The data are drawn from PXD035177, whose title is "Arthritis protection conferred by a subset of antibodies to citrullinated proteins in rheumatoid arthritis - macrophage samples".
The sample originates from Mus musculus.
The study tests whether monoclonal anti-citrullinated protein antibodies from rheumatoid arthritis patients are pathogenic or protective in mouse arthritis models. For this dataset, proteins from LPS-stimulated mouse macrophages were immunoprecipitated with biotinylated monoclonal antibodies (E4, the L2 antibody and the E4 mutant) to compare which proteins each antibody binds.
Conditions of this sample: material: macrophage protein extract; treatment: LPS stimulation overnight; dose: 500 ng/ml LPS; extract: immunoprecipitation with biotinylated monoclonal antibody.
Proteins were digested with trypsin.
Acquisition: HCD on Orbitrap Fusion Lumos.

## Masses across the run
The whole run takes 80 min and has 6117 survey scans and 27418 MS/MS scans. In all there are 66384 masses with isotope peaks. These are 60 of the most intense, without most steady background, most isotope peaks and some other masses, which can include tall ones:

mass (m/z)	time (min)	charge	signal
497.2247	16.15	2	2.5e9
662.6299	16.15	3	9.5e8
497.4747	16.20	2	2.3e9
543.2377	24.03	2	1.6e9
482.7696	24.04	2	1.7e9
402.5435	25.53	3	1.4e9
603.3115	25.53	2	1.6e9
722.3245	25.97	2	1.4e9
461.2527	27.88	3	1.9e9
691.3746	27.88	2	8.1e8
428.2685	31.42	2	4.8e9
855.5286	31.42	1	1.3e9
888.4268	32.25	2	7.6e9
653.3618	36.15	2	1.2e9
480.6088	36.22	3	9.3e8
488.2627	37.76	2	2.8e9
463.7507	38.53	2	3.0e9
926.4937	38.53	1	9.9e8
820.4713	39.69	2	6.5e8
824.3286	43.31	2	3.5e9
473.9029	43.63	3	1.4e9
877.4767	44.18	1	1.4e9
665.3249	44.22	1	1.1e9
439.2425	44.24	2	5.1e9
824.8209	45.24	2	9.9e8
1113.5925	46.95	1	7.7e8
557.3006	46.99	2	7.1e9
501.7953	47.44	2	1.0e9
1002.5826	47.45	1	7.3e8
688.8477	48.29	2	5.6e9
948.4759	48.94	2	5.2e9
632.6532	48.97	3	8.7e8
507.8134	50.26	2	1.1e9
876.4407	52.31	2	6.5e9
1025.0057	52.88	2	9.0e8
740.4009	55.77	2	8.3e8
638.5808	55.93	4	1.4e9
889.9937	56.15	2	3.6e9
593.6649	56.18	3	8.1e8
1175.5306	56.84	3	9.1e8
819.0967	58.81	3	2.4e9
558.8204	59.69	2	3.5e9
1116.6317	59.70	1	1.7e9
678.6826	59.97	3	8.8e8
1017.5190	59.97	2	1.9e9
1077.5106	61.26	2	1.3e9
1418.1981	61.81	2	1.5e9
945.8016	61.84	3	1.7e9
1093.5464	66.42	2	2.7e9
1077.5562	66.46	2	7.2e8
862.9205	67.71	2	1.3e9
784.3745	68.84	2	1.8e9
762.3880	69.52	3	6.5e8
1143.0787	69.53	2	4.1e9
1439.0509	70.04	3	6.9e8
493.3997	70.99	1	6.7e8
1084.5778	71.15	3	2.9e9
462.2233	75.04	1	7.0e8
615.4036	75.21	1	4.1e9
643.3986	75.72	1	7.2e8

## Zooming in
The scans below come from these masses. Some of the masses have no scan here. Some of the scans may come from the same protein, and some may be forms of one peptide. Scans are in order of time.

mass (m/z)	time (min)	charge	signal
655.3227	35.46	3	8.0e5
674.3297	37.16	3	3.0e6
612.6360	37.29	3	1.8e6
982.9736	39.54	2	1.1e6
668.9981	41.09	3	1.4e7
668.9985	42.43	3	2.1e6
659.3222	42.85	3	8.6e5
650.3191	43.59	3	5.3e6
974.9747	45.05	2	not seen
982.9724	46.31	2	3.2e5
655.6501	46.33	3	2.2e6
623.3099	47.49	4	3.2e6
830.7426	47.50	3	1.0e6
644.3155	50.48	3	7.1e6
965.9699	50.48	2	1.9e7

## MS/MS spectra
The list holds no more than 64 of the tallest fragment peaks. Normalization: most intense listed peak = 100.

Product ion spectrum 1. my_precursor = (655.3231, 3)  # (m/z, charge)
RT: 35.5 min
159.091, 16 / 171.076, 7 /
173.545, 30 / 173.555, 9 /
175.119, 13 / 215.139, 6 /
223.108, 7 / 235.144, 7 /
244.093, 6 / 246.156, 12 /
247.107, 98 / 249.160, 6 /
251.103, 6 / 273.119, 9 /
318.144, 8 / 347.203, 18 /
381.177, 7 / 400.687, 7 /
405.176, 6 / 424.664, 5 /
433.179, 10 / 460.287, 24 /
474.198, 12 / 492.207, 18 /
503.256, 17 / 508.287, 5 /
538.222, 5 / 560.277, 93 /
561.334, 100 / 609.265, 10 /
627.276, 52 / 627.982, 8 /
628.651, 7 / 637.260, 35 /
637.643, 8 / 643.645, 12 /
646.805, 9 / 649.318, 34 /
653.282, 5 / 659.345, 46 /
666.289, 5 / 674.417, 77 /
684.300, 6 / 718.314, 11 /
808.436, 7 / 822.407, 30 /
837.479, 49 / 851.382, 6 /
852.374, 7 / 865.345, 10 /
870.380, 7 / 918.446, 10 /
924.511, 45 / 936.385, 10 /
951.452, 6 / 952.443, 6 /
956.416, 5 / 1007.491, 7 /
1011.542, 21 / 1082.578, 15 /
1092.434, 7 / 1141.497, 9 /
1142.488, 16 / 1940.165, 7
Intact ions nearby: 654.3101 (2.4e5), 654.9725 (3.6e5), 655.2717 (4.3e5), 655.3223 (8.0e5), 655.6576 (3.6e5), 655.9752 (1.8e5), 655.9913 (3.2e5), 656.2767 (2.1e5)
Annotation:
m/z 175.119: y1
m/z 215.139: internal LT
m/z 223.108: internal SY-CO
m/z 246.156: y2
m/z 251.103: internal SY
m/z 347.203: y3
m/z 433.179: b7-NH3^2
m/z 460.287: y4
m/z 561.334: y5
m/z 637.260: b11-NH3^2
m/z 649.318: prec-H2O^3
m/z 674.417: y6
m/z 718.314: b6-NH3
m/z 837.479: y7
m/z 851.382: b15-NH3^2
m/z 865.345: b7-NH3
m/z 918.446: y16^2
m/z 924.511: y8
m/z 936.385: b8-NH3
m/z 1011.542: y9
m/z 1082.578: y10
Top candidate: QSNNKYM(+15.99)ASSYLTLTAR
Certainty: near certain
Protein: Ig lambda-1 chain C region (P01843)

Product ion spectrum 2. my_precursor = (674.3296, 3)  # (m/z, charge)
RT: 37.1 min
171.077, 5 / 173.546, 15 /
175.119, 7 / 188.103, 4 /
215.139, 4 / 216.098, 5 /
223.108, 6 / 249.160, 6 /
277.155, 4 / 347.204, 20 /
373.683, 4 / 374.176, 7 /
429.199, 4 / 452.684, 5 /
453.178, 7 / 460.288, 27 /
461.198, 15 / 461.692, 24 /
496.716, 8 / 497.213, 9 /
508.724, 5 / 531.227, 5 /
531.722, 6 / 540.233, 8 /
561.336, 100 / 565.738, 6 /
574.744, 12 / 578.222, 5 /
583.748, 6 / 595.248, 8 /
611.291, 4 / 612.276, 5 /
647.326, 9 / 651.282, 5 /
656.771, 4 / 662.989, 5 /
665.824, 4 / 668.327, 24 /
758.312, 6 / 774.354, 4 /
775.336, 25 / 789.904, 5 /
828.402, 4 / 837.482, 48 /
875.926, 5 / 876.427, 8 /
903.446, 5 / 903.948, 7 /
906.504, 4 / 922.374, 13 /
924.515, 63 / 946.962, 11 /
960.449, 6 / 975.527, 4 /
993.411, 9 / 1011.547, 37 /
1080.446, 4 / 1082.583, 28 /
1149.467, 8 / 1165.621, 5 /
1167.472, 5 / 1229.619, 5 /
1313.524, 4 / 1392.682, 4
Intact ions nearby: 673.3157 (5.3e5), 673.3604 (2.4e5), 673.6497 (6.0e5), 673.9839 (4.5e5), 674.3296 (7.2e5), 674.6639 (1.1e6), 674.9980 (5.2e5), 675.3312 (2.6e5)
Against scan 1, the neutral mass is about 57.02 Da heavier. Recurring here: scan 1's y1, y3, y4, y5, y7, y8, y9 and y10. Shifted by that mass, divided by the ion's charge: scan 1's y16^2 to 946.962.
Annotation:
m/z 175.119: y1
m/z 188.103: a2
m/z 215.139: internal LT
m/z 216.098: b2
m/z 249.160: internal YL-CO
m/z 277.155: internal YL
m/z 347.204: y3
m/z 460.288: y4
m/z 461.198: b7-H2O^2
m/z 461.692: b7-NH3^2
m/z 496.716: b8-H2O^2
m/z 497.213: b8-NH3^2
m/z 540.233: b9-H2O^2
m/z 561.336: y5
m/z 583.748: b10-H2O^2
m/z 611.291: b5-H2O
m/z 612.276: b5-NH3
m/z 668.327: prec-H2O^3
m/z 774.354: b6-H2O
m/z 775.336: b6-NH3
m/z 837.482: y7
m/z 903.446: y15^2
m/z 903.948: y15^2 isotope
m/z 906.504: y8-H2O
m/z 922.374: b7-NH3
m/z 924.515: y8
m/z 946.962: y16^2
m/z 993.411: b8-NH3
m/z 1011.547: y9
m/z 1080.446: b9-NH3
m/z 1082.583: y10
m/z 1165.621: y11-CH4SO
m/z 1167.472: b10-NH3
m/z 1229.619: y11
m/z 1392.682: y12
Top candidate: QSNNK(+57.02)YM(+15.99)ASSYLTLTAR
Certainty: likely
Protein: Ig lambda-1 chain C region (P01843), if the peptide is right

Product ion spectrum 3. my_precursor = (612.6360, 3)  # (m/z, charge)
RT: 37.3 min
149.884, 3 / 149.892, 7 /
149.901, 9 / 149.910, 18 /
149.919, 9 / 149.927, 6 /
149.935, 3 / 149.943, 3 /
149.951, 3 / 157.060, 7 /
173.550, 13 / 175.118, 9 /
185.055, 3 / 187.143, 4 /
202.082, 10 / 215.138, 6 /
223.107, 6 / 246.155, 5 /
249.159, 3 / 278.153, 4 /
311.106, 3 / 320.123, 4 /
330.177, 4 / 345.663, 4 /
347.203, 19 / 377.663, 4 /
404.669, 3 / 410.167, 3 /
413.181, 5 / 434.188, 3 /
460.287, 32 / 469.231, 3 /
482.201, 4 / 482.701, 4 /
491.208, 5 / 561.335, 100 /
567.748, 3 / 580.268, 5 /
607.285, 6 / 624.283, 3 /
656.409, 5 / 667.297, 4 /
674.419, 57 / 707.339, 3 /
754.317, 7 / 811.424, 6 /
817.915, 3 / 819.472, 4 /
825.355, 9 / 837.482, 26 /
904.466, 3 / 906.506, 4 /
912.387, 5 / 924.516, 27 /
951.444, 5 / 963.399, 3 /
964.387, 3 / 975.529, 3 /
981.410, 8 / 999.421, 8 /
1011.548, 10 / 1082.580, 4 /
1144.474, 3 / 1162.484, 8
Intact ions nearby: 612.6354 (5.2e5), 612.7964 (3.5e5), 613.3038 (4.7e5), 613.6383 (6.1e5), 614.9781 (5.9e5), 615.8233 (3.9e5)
Against scan 1, this peptide measures about 128.06 Da lighter. Shared peaks include scan 1's y3, y4, y5, y6, y7, y8, y9 and y10.
Annotation:
m/z 175.118: y1
m/z 185.055: b2-NH3
m/z 187.143: internal LT-CO
m/z 202.082: b2
m/z 215.138: internal LT
m/z 246.155: y2
m/z 311.106: internal YM(+15.99)
m/z 330.177: y3-NH3
m/z 347.203: y3
m/z 377.663: b6^2
m/z 404.669: b7-NH3^2
m/z 413.181: b7^2
m/z 460.287: y4
m/z 491.208: b9-H2O^2
m/z 561.335: y5
m/z 607.285: b5
m/z 656.409: y6-H2O
m/z 674.419: y6
m/z 754.317: b6
m/z 817.915: y14^2
m/z 819.472: y7-H2O
m/z 825.355: b7
m/z 837.482: y7
m/z 906.506: y8-H2O
m/z 912.387: b8
m/z 924.516: y8
m/z 981.410: b9-H2O
m/z 999.421: b9
m/z 1011.548: y9
m/z 1082.580: y10
m/z 1144.474: b10-H2O
m/z 1162.484: b10
Top candidate: SNNKYM(+15.99)ASSYLTLTAR
Certainty: near certain
Protein: Ig lambda-1 chain C region (P01843)

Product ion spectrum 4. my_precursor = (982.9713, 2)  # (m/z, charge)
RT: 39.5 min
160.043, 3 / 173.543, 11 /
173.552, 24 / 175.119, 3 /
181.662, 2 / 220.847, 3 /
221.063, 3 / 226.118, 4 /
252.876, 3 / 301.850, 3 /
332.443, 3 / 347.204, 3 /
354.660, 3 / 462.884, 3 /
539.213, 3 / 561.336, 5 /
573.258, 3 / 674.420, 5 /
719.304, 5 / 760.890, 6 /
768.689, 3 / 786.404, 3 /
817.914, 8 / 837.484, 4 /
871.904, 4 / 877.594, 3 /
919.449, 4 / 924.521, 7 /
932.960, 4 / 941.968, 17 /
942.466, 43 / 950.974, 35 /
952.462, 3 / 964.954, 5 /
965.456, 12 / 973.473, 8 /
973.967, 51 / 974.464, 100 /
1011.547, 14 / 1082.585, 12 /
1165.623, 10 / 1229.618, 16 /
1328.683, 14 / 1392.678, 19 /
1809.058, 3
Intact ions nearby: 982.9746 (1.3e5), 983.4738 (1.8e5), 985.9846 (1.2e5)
Compared with scan 1, this peptide measures about 0.98 Da heavier. Recurring here: that scan's y1, y3, y5, y6, y7, y8, y9 and y10.
Annotation:
m/z 175.119: y1
m/z 347.204: y3
m/z 561.336: y5
m/z 573.258: b5
m/z 674.420: y6
m/z 719.304: b6-NH3
m/z 760.890: y13^2
m/z 817.914: y14^2
m/z 837.484: y7
m/z 924.521: y8
m/z 950.974: prec-CH4SO^2
m/z 973.967: prec-H2O^2
m/z 974.464: prec-NH3^2
m/z 1011.547: y9
m/z 1082.585: y10
m/z 1165.623: y11-CH4SO
m/z 1229.618: y11
m/z 1328.683: y12-CH4SO
m/z 1392.678: y12
Top candidate: QSN(+0.98)NKYM(+15.99)ASSYLTLTAR
Certainty: very likely
Protein: Ig lambda-1 chain C region (P01843)

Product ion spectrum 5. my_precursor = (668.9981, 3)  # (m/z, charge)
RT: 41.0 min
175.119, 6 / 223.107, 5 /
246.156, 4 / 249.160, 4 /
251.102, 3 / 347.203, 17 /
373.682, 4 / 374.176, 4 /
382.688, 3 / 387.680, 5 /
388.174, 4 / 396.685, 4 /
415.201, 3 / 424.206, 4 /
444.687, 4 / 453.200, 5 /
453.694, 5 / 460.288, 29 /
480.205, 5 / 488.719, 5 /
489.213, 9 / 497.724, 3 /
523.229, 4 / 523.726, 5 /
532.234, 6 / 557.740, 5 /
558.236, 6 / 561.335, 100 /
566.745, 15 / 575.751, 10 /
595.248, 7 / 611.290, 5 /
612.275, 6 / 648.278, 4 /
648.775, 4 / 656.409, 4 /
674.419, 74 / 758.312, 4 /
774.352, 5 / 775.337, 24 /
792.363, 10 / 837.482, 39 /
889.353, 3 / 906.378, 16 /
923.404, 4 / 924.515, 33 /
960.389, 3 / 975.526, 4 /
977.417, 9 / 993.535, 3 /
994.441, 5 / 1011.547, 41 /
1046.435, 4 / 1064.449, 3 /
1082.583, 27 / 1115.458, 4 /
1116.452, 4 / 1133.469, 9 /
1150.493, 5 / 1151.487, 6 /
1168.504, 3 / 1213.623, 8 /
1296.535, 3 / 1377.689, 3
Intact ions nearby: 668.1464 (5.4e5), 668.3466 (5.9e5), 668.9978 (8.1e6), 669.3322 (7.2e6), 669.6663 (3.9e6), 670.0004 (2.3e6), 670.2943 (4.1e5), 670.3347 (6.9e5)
Annotation:
m/z 175.119: y1
m/z 223.107: internal SY-CO
m/z 246.156: y2
m/z 251.102: internal SY
m/z 347.203: y3
m/z 387.680: b6-H2O^2
m/z 388.174: b6-NH3^2
m/z 396.685: b6^2
m/z 453.200: b7-H2O^2
m/z 453.694: b7-NH3^2
m/z 460.288: y4
m/z 488.719: b8-H2O^2
m/z 489.213: b8-NH3^2
m/z 497.724: b8^2
m/z 532.234: b9-H2O^2
m/z 561.335: y5
m/z 575.751: b10-H2O^2
m/z 611.290: b5-H2O
m/z 612.275: b5-NH3
m/z 656.409: y6-H2O
m/z 674.419: y6
m/z 774.352: b6-H2O
m/z 775.337: b6-NH3
m/z 792.363: b6
m/z 837.482: y7
m/z 906.378: b7-NH3
m/z 923.404: b7
m/z 924.515: y8
m/z 977.417: b8-NH3
m/z 993.535: y9-H2O
m/z 994.441: b8
m/z 1011.547: y9
m/z 1064.449: b9-NH3
m/z 1082.583: y10
m/z 1150.493: b10-H2O
m/z 1151.487: b10-NH3
m/z 1168.504: b10
m/z 1213.623: y11
Top candidate: QSNNK(+57.02)YMASSYLTLTAR
Certainty: toss-up
Not ruled out: (+57.02)-QSNNKYMASSYLTLTAR (long shot)
Localization is not certain.
Protein: Ig lambda-1 chain C region (P01843), if the peptide is right

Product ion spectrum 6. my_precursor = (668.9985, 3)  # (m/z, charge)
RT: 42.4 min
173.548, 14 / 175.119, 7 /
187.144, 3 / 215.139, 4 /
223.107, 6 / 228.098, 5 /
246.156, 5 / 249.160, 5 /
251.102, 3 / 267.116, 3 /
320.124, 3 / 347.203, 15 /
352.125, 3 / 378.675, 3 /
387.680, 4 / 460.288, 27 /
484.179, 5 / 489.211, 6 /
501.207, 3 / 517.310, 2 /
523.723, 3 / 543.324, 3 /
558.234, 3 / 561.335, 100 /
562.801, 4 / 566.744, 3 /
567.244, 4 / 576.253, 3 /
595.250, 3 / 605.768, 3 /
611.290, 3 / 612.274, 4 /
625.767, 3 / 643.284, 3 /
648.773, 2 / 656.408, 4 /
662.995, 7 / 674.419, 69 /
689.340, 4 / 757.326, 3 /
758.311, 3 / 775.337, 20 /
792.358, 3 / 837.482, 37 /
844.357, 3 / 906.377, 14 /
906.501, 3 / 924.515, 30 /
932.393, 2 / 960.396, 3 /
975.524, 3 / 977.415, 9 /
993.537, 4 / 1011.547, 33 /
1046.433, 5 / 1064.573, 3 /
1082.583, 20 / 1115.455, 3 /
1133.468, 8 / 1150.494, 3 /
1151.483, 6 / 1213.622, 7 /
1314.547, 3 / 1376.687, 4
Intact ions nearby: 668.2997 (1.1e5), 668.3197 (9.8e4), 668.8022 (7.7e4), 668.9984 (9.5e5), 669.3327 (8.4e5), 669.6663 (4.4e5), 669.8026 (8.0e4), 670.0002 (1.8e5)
Annotation:
m/z 175.119: y1
m/z 187.144: internal LT-CO
m/z 215.139: internal LT
m/z 223.107: internal SY-CO
m/z 246.156: y2
m/z 251.102: internal SY
m/z 347.203: y3
m/z 387.680: b6-H2O^2
m/z 460.288: y4
m/z 484.179: b4-NH3
m/z 489.211: b8-NH3^2
m/z 501.207: b4
m/z 543.324: y5-H2O
m/z 561.335: y5
m/z 611.290: b5-H2O
m/z 612.274: b5-NH3
m/z 656.408: y6-H2O
m/z 662.995: prec-H2O^3
m/z 674.419: y6
m/z 775.337: b6-NH3
m/z 792.358: b6
m/z 837.482: y7
m/z 906.377: b7-NH3
m/z 906.501: y8-H2O
m/z 924.515: y8
m/z 977.415: b8-NH3
m/z 993.537: y9-H2O
m/z 1011.547: y9
m/z 1064.573: y10-H2O
m/z 1082.583: y10
m/z 1150.494: b10-H2O
m/z 1151.483: b10-NH3
m/z 1213.622: y11
m/z 1314.547: b11-NH3
m/z 1376.687: y12
Top candidate: (+57.02)-QSNNKYMASSYLTLTAR
Certainty: long shot
Protein: Ig lambda-1 chain C region (P01843), if the peptide is right

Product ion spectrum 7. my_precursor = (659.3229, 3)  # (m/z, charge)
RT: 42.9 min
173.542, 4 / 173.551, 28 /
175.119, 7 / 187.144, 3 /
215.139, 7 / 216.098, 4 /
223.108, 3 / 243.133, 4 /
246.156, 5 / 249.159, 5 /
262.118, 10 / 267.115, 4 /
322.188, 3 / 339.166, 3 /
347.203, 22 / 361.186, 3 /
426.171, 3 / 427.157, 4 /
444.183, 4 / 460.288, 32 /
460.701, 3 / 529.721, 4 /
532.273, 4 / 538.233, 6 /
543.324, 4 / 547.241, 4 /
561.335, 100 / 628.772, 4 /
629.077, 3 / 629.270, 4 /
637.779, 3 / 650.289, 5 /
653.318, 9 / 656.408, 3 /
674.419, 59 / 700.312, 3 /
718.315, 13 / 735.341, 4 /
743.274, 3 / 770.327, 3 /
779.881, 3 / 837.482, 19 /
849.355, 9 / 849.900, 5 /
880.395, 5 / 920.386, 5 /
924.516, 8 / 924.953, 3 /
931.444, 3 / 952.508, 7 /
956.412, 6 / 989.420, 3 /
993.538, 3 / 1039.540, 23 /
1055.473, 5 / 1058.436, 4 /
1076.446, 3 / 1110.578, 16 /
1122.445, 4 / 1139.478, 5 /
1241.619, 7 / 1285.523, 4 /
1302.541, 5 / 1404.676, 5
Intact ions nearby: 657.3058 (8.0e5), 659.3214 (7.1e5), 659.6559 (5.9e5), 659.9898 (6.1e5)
Annotation:
m/z 175.119: y1
m/z 187.144: internal LT-CO
m/z 215.139: internal LT
m/z 216.098: b2
m/z 246.156: y2
m/z 347.203: y3
m/z 426.171: b4-H2O
m/z 427.157: b4-NH3
m/z 444.183: b4
m/z 460.288: y4
m/z 460.701: b8-NH3^2
m/z 543.324: y5-H2O
m/z 561.335: y5
m/z 653.318: prec-H2O^3
m/z 656.408: y6-H2O
m/z 674.419: y6
m/z 718.315: b6-NH3
m/z 735.341: b6
m/z 837.482: y7
m/z 849.355: b7-NH3
m/z 920.386: b8-NH3
m/z 952.508: y8
m/z 1039.540: y9
m/z 1110.578: y10
m/z 1122.445: b10-NH3
m/z 1139.478: b10
m/z 1241.619: y11
m/z 1285.523: b11-NH3
m/z 1302.541: b11
m/z 1404.676: y12
Top candidate: QSNNKYMASS(+27.99)YLTLTAR
Certainty: toss-up
Not ruled out: QSNNKYMAS(+27.99)SYLTLTAR (toss-up)
Localization is not certain.
Protein: Ig lambda-1 chain C region (P01843)

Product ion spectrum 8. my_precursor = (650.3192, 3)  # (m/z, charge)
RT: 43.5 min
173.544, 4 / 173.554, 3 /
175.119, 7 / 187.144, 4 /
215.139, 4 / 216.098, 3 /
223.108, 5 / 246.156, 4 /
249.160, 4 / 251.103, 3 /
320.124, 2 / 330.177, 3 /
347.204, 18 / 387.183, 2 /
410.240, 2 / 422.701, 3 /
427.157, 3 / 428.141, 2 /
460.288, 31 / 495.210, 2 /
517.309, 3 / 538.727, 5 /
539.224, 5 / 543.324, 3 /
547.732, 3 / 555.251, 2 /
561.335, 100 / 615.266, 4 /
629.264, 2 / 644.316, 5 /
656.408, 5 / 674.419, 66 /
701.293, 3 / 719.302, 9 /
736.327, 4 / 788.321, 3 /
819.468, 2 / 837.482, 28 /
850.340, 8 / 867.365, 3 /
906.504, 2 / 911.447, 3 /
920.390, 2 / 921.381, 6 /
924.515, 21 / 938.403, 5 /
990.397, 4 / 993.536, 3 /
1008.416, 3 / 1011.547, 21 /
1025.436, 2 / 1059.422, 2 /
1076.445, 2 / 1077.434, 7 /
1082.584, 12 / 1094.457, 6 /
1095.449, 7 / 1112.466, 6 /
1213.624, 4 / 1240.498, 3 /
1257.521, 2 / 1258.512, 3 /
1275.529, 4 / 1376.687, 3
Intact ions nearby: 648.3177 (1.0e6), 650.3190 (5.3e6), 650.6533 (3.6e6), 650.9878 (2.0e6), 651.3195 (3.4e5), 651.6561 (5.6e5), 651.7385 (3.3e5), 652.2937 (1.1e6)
Compared with scan 4, the neutral mass is about 15.99 Da lighter. Recurring here: scan 4's y1, y3, y5, y6, y7, y8, y9 and y10. Moved by the same mass: scan 4's y11 to 1213.624, y12 to 1376.687.
Annotation:
m/z 175.119: y1
m/z 187.144: internal LT-CO
m/z 215.139: internal LT
m/z 216.098: b2
m/z 223.108: internal SY-CO
m/z 246.156: y2
m/z 251.103: internal SY
m/z 330.177: y3-NH3
m/z 347.204: y3
m/z 410.240: y7-H2O^2
m/z 427.157: b4-H2O
m/z 428.141: b4-NH3
m/z 460.288: y4
m/z 543.324: y5-H2O
m/z 547.732: b10-H2O^2
m/z 555.251: b5-H2O
m/z 561.335: y5
m/z 629.264: b11-H2O^2
m/z 644.316: prec-H2O^3
m/z 656.408: y6-H2O
m/z 674.419: y6
m/z 719.302: b6-NH3
m/z 736.327: b6
m/z 819.468: y7-H2O
m/z 837.482: y7
m/z 850.340: b7-NH3
m/z 867.365: b7
m/z 906.504: y8-H2O
m/z 920.390: b8-H2O
m/z 921.381: b8-NH3
m/z 924.515: y8
m/z 938.403: b8
m/z 993.536: y9-H2O
m/z 1008.416: b9-NH3
m/z 1011.547: y9
m/z 1025.436: b9
m/z 1082.584: y10
m/z 1094.457: b10-H2O
m/z 1095.449: b10-NH3
m/z 1112.466: b10
m/z 1213.624: y11
m/z 1257.521: b11-H2O
m/z 1258.512: b11-NH3
m/z 1275.529: b11
m/z 1376.687: y12
Top candidate: QSNN(+0.98)KYMASSYLTLTAR
Certainty: toss-up
Not ruled out: QSN(+0.98)NKYMASSYLTLTAR (toss-up)
Localization is not certain.
Protein: Ig lambda-1 chain C region (P01843)

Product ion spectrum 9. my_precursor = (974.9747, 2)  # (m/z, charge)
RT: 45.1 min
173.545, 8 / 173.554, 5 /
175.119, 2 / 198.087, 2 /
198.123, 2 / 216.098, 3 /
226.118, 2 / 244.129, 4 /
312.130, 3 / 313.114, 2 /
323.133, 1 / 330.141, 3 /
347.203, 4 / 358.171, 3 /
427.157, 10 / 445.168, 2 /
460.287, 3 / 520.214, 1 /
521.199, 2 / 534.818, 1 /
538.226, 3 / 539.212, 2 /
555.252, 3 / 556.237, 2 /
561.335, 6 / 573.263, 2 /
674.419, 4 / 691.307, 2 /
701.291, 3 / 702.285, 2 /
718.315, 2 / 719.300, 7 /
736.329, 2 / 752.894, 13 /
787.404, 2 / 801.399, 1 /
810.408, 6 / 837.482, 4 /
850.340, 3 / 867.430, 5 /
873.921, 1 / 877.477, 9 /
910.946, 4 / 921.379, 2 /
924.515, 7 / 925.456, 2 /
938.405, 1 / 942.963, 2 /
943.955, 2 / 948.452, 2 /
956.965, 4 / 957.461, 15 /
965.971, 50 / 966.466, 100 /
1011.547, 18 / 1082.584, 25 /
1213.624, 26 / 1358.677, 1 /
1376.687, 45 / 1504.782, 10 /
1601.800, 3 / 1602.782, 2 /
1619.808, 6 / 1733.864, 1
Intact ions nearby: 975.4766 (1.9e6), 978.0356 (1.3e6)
Relative to scan 4, this peptide measures about 15.99 Da lighter. The peaks in common include scan 4's y1, y3, y5, y6, y7, y8, y9 and y10. Moved by the same mass, divided by the ion's charge: that scan's y11 to 1213.624, y12 to 1376.687, y13^2 to 752.894.
Annotation:
m/z 175.119: y1
m/z 198.087: b2-H2O
m/z 216.098: b2
m/z 244.129: internal N(+0.98)K
m/z 312.130: b3-H2O
m/z 313.114: b3-NH3
m/z 330.141: b3
m/z 347.203: y3
m/z 358.171: internal NN(+0.98)K
m/z 427.157: b4-H2O
m/z 445.168: b4
m/z 460.287: y4
m/z 555.252: b5-H2O
m/z 556.237: b5-NH3
m/z 561.335: y5
m/z 573.263: b5
m/z 674.419: y6
m/z 718.315: b6-H2O
m/z 719.300: b6-NH3
m/z 736.329: b6
m/z 752.894: y13^2
m/z 801.399: y14-H2O^2
m/z 810.408: y14^2
m/z 837.482: y7
m/z 850.340: b7-NH3
m/z 867.430: y15^2
m/z 910.946: y16^2
m/z 921.379: b8-NH3
m/z 924.515: y8
m/z 938.405: b8
m/z 965.971: prec-H2O^2
m/z 966.466: prec-NH3^2
m/z 1011.547: y9
m/z 1082.584: y10
m/z 1213.624: y11
m/z 1358.677: y12-H2O
m/z 1376.687: y12
m/z 1504.782: y13
m/z 1601.800: y14-H2O
m/z 1602.782: y14-NH3
m/z 1619.808: y14
m/z 1733.864: y15
Top candidate: QSNN(+0.98)KYMASSYLTLTAR
Certainty: near certain
Protein: Ig lambda-1 chain C region (P01843)

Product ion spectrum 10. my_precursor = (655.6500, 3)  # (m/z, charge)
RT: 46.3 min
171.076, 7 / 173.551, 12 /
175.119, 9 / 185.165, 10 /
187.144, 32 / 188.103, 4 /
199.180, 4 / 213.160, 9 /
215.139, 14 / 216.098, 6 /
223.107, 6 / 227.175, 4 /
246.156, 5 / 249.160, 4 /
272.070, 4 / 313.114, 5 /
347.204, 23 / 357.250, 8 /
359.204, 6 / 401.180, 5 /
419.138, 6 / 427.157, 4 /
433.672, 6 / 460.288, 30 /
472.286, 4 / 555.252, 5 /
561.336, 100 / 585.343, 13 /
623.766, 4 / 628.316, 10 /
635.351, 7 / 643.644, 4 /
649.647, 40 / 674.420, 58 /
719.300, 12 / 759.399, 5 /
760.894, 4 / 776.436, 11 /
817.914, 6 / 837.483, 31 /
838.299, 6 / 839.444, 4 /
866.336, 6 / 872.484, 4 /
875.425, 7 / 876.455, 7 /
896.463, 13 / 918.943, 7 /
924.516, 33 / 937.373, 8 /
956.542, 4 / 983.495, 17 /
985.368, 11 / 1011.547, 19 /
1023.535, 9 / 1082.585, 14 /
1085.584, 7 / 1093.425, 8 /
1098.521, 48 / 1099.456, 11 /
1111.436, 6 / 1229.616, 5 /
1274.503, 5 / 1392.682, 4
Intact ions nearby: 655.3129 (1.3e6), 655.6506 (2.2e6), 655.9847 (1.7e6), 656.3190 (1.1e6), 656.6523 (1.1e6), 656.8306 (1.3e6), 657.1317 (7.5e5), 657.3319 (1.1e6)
Same neutral mass as scan 4, at another charge, but 7 min later. Recurring here: that scan's y7, y8, y9, y10, y11, y12, y13^2 and y14^2.
Annotation:
m/z 175.119: y1
m/z 187.144: internal LT-CO
m/z 188.103: a2
m/z 215.139: internal LT
m/z 216.098: b2
m/z 246.156: y2
m/z 313.114: b3-H2O
m/z 347.204: y3
m/z 427.157: b4-H2O
m/z 433.672: b7-NH3^2
m/z 460.288: y4
m/z 555.252: b5-H2O
m/z 561.336: y5
m/z 649.647: prec-H2O^3
m/z 674.420: y6
m/z 719.300: b6-NH3
m/z 760.894: y13^2
m/z 817.914: y14^2
m/z 837.483: y7
m/z 866.336: b7-NH3
m/z 875.425: y15^2
m/z 918.943: y16^2
m/z 924.516: y8
m/z 937.373: b8-NH3
m/z 1011.547: y9
m/z 1082.585: y10
m/z 1111.436: b10-NH3
m/z 1229.616: y11
m/z 1274.503: b11-NH3
m/z 1392.682: y12
Top candidate: QSN(+0.98)NKYM(+15.99)ASSYLTLTAR
Certainty: very likely
Not ruled out: QSNN(+0.98)KYM(+15.99)ASSYLTLTAR (long shot)
Localization is not certain.
Protein: Ig lambda-1 chain C region (P01843)

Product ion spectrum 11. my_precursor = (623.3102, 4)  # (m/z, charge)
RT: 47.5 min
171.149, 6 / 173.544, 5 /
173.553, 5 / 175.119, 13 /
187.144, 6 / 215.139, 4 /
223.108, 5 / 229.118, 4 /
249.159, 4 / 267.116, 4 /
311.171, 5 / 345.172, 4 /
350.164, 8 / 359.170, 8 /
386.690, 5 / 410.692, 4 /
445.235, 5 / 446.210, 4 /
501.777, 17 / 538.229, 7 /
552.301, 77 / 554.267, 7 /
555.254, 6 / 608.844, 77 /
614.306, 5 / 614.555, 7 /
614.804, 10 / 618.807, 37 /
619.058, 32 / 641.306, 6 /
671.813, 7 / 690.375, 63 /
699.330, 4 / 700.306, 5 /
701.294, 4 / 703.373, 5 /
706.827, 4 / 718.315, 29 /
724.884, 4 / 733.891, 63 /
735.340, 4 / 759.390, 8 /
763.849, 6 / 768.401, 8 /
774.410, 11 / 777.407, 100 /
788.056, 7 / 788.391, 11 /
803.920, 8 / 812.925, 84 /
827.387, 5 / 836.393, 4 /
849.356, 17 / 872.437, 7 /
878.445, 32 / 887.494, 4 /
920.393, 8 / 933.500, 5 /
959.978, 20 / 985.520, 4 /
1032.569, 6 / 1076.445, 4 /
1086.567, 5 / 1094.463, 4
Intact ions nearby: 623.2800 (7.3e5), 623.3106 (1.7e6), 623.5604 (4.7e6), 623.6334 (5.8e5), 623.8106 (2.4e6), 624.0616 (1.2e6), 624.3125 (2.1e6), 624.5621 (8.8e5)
Annotation:
m/z 175.119: y1
m/z 187.144: internal LT-CO
m/z 215.139: internal LT
m/z 359.170: b6-H2O^2
m/z 445.235: y7^2
m/z 501.777: y8^2
m/z 552.301: y9^2
m/z 554.267: b5-H2O
m/z 555.254: b5-NH3
m/z 608.844: y10^2
m/z 618.807: prec-H2O^4
m/z 619.058: prec-NH3^4
m/z 690.375: y11^2
m/z 718.315: b6-NH3
m/z 724.884: y12-H2O^2
m/z 733.891: y12^2
m/z 735.340: b6
m/z 768.401: y13-H2O^2
m/z 777.407: y13^2
m/z 788.056: y20^3
m/z 788.391: y20^3 isotope
m/z 803.920: y14-H2O^2
m/z 812.925: y14^2
m/z 849.356: b7-NH3
m/z 872.437: y7-NH3
m/z 878.445: y15^2
m/z 920.393: b8-NH3
m/z 959.978: y16^2
m/z 985.520: y8-NH3
m/z 1086.567: y9-NH3
m/z 1094.463: b10-NH3
Top candidate: QSNNKYMASSYLTLTARAWER
Certainty: near certain
Protein: Ig lambda-1 chain C region (P01843)

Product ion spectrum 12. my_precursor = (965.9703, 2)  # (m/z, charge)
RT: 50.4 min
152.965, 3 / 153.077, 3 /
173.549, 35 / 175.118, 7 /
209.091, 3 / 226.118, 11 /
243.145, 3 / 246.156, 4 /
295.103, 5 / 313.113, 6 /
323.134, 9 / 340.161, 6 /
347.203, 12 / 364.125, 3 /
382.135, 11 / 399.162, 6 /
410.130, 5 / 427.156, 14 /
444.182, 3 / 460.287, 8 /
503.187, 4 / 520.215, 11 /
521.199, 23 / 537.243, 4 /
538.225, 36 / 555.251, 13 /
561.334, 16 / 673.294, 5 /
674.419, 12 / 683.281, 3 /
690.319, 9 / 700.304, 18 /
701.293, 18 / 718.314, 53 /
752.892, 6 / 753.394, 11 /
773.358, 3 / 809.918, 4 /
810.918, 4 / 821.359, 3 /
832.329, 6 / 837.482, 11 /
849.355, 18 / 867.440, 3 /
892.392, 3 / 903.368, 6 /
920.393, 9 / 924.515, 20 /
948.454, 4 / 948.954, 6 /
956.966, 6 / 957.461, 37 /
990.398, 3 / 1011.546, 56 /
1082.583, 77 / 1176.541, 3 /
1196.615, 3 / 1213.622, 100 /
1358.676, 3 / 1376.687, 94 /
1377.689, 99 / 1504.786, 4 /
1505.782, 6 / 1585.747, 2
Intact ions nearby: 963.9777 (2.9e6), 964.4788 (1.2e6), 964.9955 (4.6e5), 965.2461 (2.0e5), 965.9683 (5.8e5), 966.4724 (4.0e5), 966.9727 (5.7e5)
Relative to scan 9, this peptide measures about 18.01 Da lighter. The peaks in common include that scan's y7, y8, y9, y10, y11, y12, y13 and y13^2. Moved by the same mass: that scan's b4 to 427.156, b5 to 555.251, b6 to 718.314, b8 to 920.393.
Annotation:
m/z 175.118: y1
m/z 243.145: internal NK
m/z 246.156: y2
m/z 295.103: b3-H2O
m/z 313.113: b3
m/z 347.203: y3
m/z 399.162: a4
m/z 410.130: b4-NH3
m/z 427.156: b4
m/z 460.287: y4
m/z 537.243: b5-H2O
m/z 538.225: b5-NH3
m/z 555.251: b5
m/z 561.334: y5
m/z 674.419: y6
m/z 690.319: a6
m/z 700.304: b6-H2O
m/z 701.293: b6-NH3
m/z 718.314: b6
m/z 752.892: y13^2
m/z 809.918: y14^2
m/z 821.359: a7
m/z 832.329: b7-NH3
m/z 837.482: y7
m/z 849.355: b7
m/z 892.392: a8
m/z 903.368: b8-NH3
m/z 920.393: b8
m/z 924.515: y8
m/z 956.966: prec-H2O^2
m/z 957.461: prec-NH3^2
m/z 990.398: b9-NH3
m/z 1011.546: y9
m/z 1082.583: y10
m/z 1213.622: y11
m/z 1358.676: y12-H2O
m/z 1376.687: y12
m/z 1377.689: y12 isotope
m/z 1504.786: y13
m/z 1505.782: y13 isotope
Top candidate: (-17.03)-QSNNKYMASSYLTLTAR
Certainty: near certain
Protein: Ig lambda-1 chain C region (P01843)

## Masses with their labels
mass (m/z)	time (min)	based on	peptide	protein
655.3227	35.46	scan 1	QSNNKYM(+15.99)ASSYLTLTAR	Ig lambda-1 chain C region (P01843)
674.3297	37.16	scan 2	QSNNK(+57.02)YM(+15.99)ASSYLTLTAR (uncertain)	Ig lambda-1 chain C region (P01843), if the peptide is right
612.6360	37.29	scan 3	SNNKYM(+15.99)ASSYLTLTAR	Ig lambda-1 chain C region (P01843)
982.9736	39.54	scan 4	QSN(+0.98)NKYM(+15.99)ASSYLTLTAR	Ig lambda-1 chain C region (P01843)
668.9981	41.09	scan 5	QSNNK(+57.02)YMASSYLTLTAR (only a guess)	Ig lambda-1 chain C region (P01843), if the peptide is right
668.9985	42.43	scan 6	(+57.02)-QSNNKYMASSYLTLTAR (only a guess)	Ig lambda-1 chain C region (P01843), if the peptide is right
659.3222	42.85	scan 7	QSNNKYMASS(+27.99)YLTLTAR (site uncertain)	Ig lambda-1 chain C region (P01843)
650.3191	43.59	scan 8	QSNN(+0.98)KYMASSYLTLTAR (site uncertain)	Ig lambda-1 chain C region (P01843)
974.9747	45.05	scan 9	QSNN(+0.98)KYMASSYLTLTAR	Ig lambda-1 chain C region (P01843)
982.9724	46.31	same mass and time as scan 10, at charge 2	QSN(+0.98)NKYM(+15.99)ASSYLTLTAR (site uncertain)	Ig lambda-1 chain C region (P01843)
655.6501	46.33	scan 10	QSN(+0.98)NKYM(+15.99)ASSYLTLTAR (site uncertain)	Ig lambda-1 chain C region (P01843)
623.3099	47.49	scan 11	QSNNKYMASSYLTLTARAWER	Ig lambda-1 chain C region (P01843)
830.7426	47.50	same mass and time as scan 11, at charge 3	QSNNKYMASSYLTLTARAWER	Ig lambda-1 chain C region (P01843)
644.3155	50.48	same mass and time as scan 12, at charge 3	(-17.03)-QSNNKYMASSYLTLTAR	Ig lambda-1 chain C region (P01843)
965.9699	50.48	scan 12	(-17.03)-QSNNKYMASSYLTLTAR	Ig lambda-1 chain C region (P01843)

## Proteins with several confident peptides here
- Scans 1, 3, 4, 7, 8, 9, 10, 11 and 12: 3 peptides of Ig lambda-1 chain C region (P01843). These scans cover residues 60-80 of its 105 residues. Scans 2, 5 and 6 may belong here too.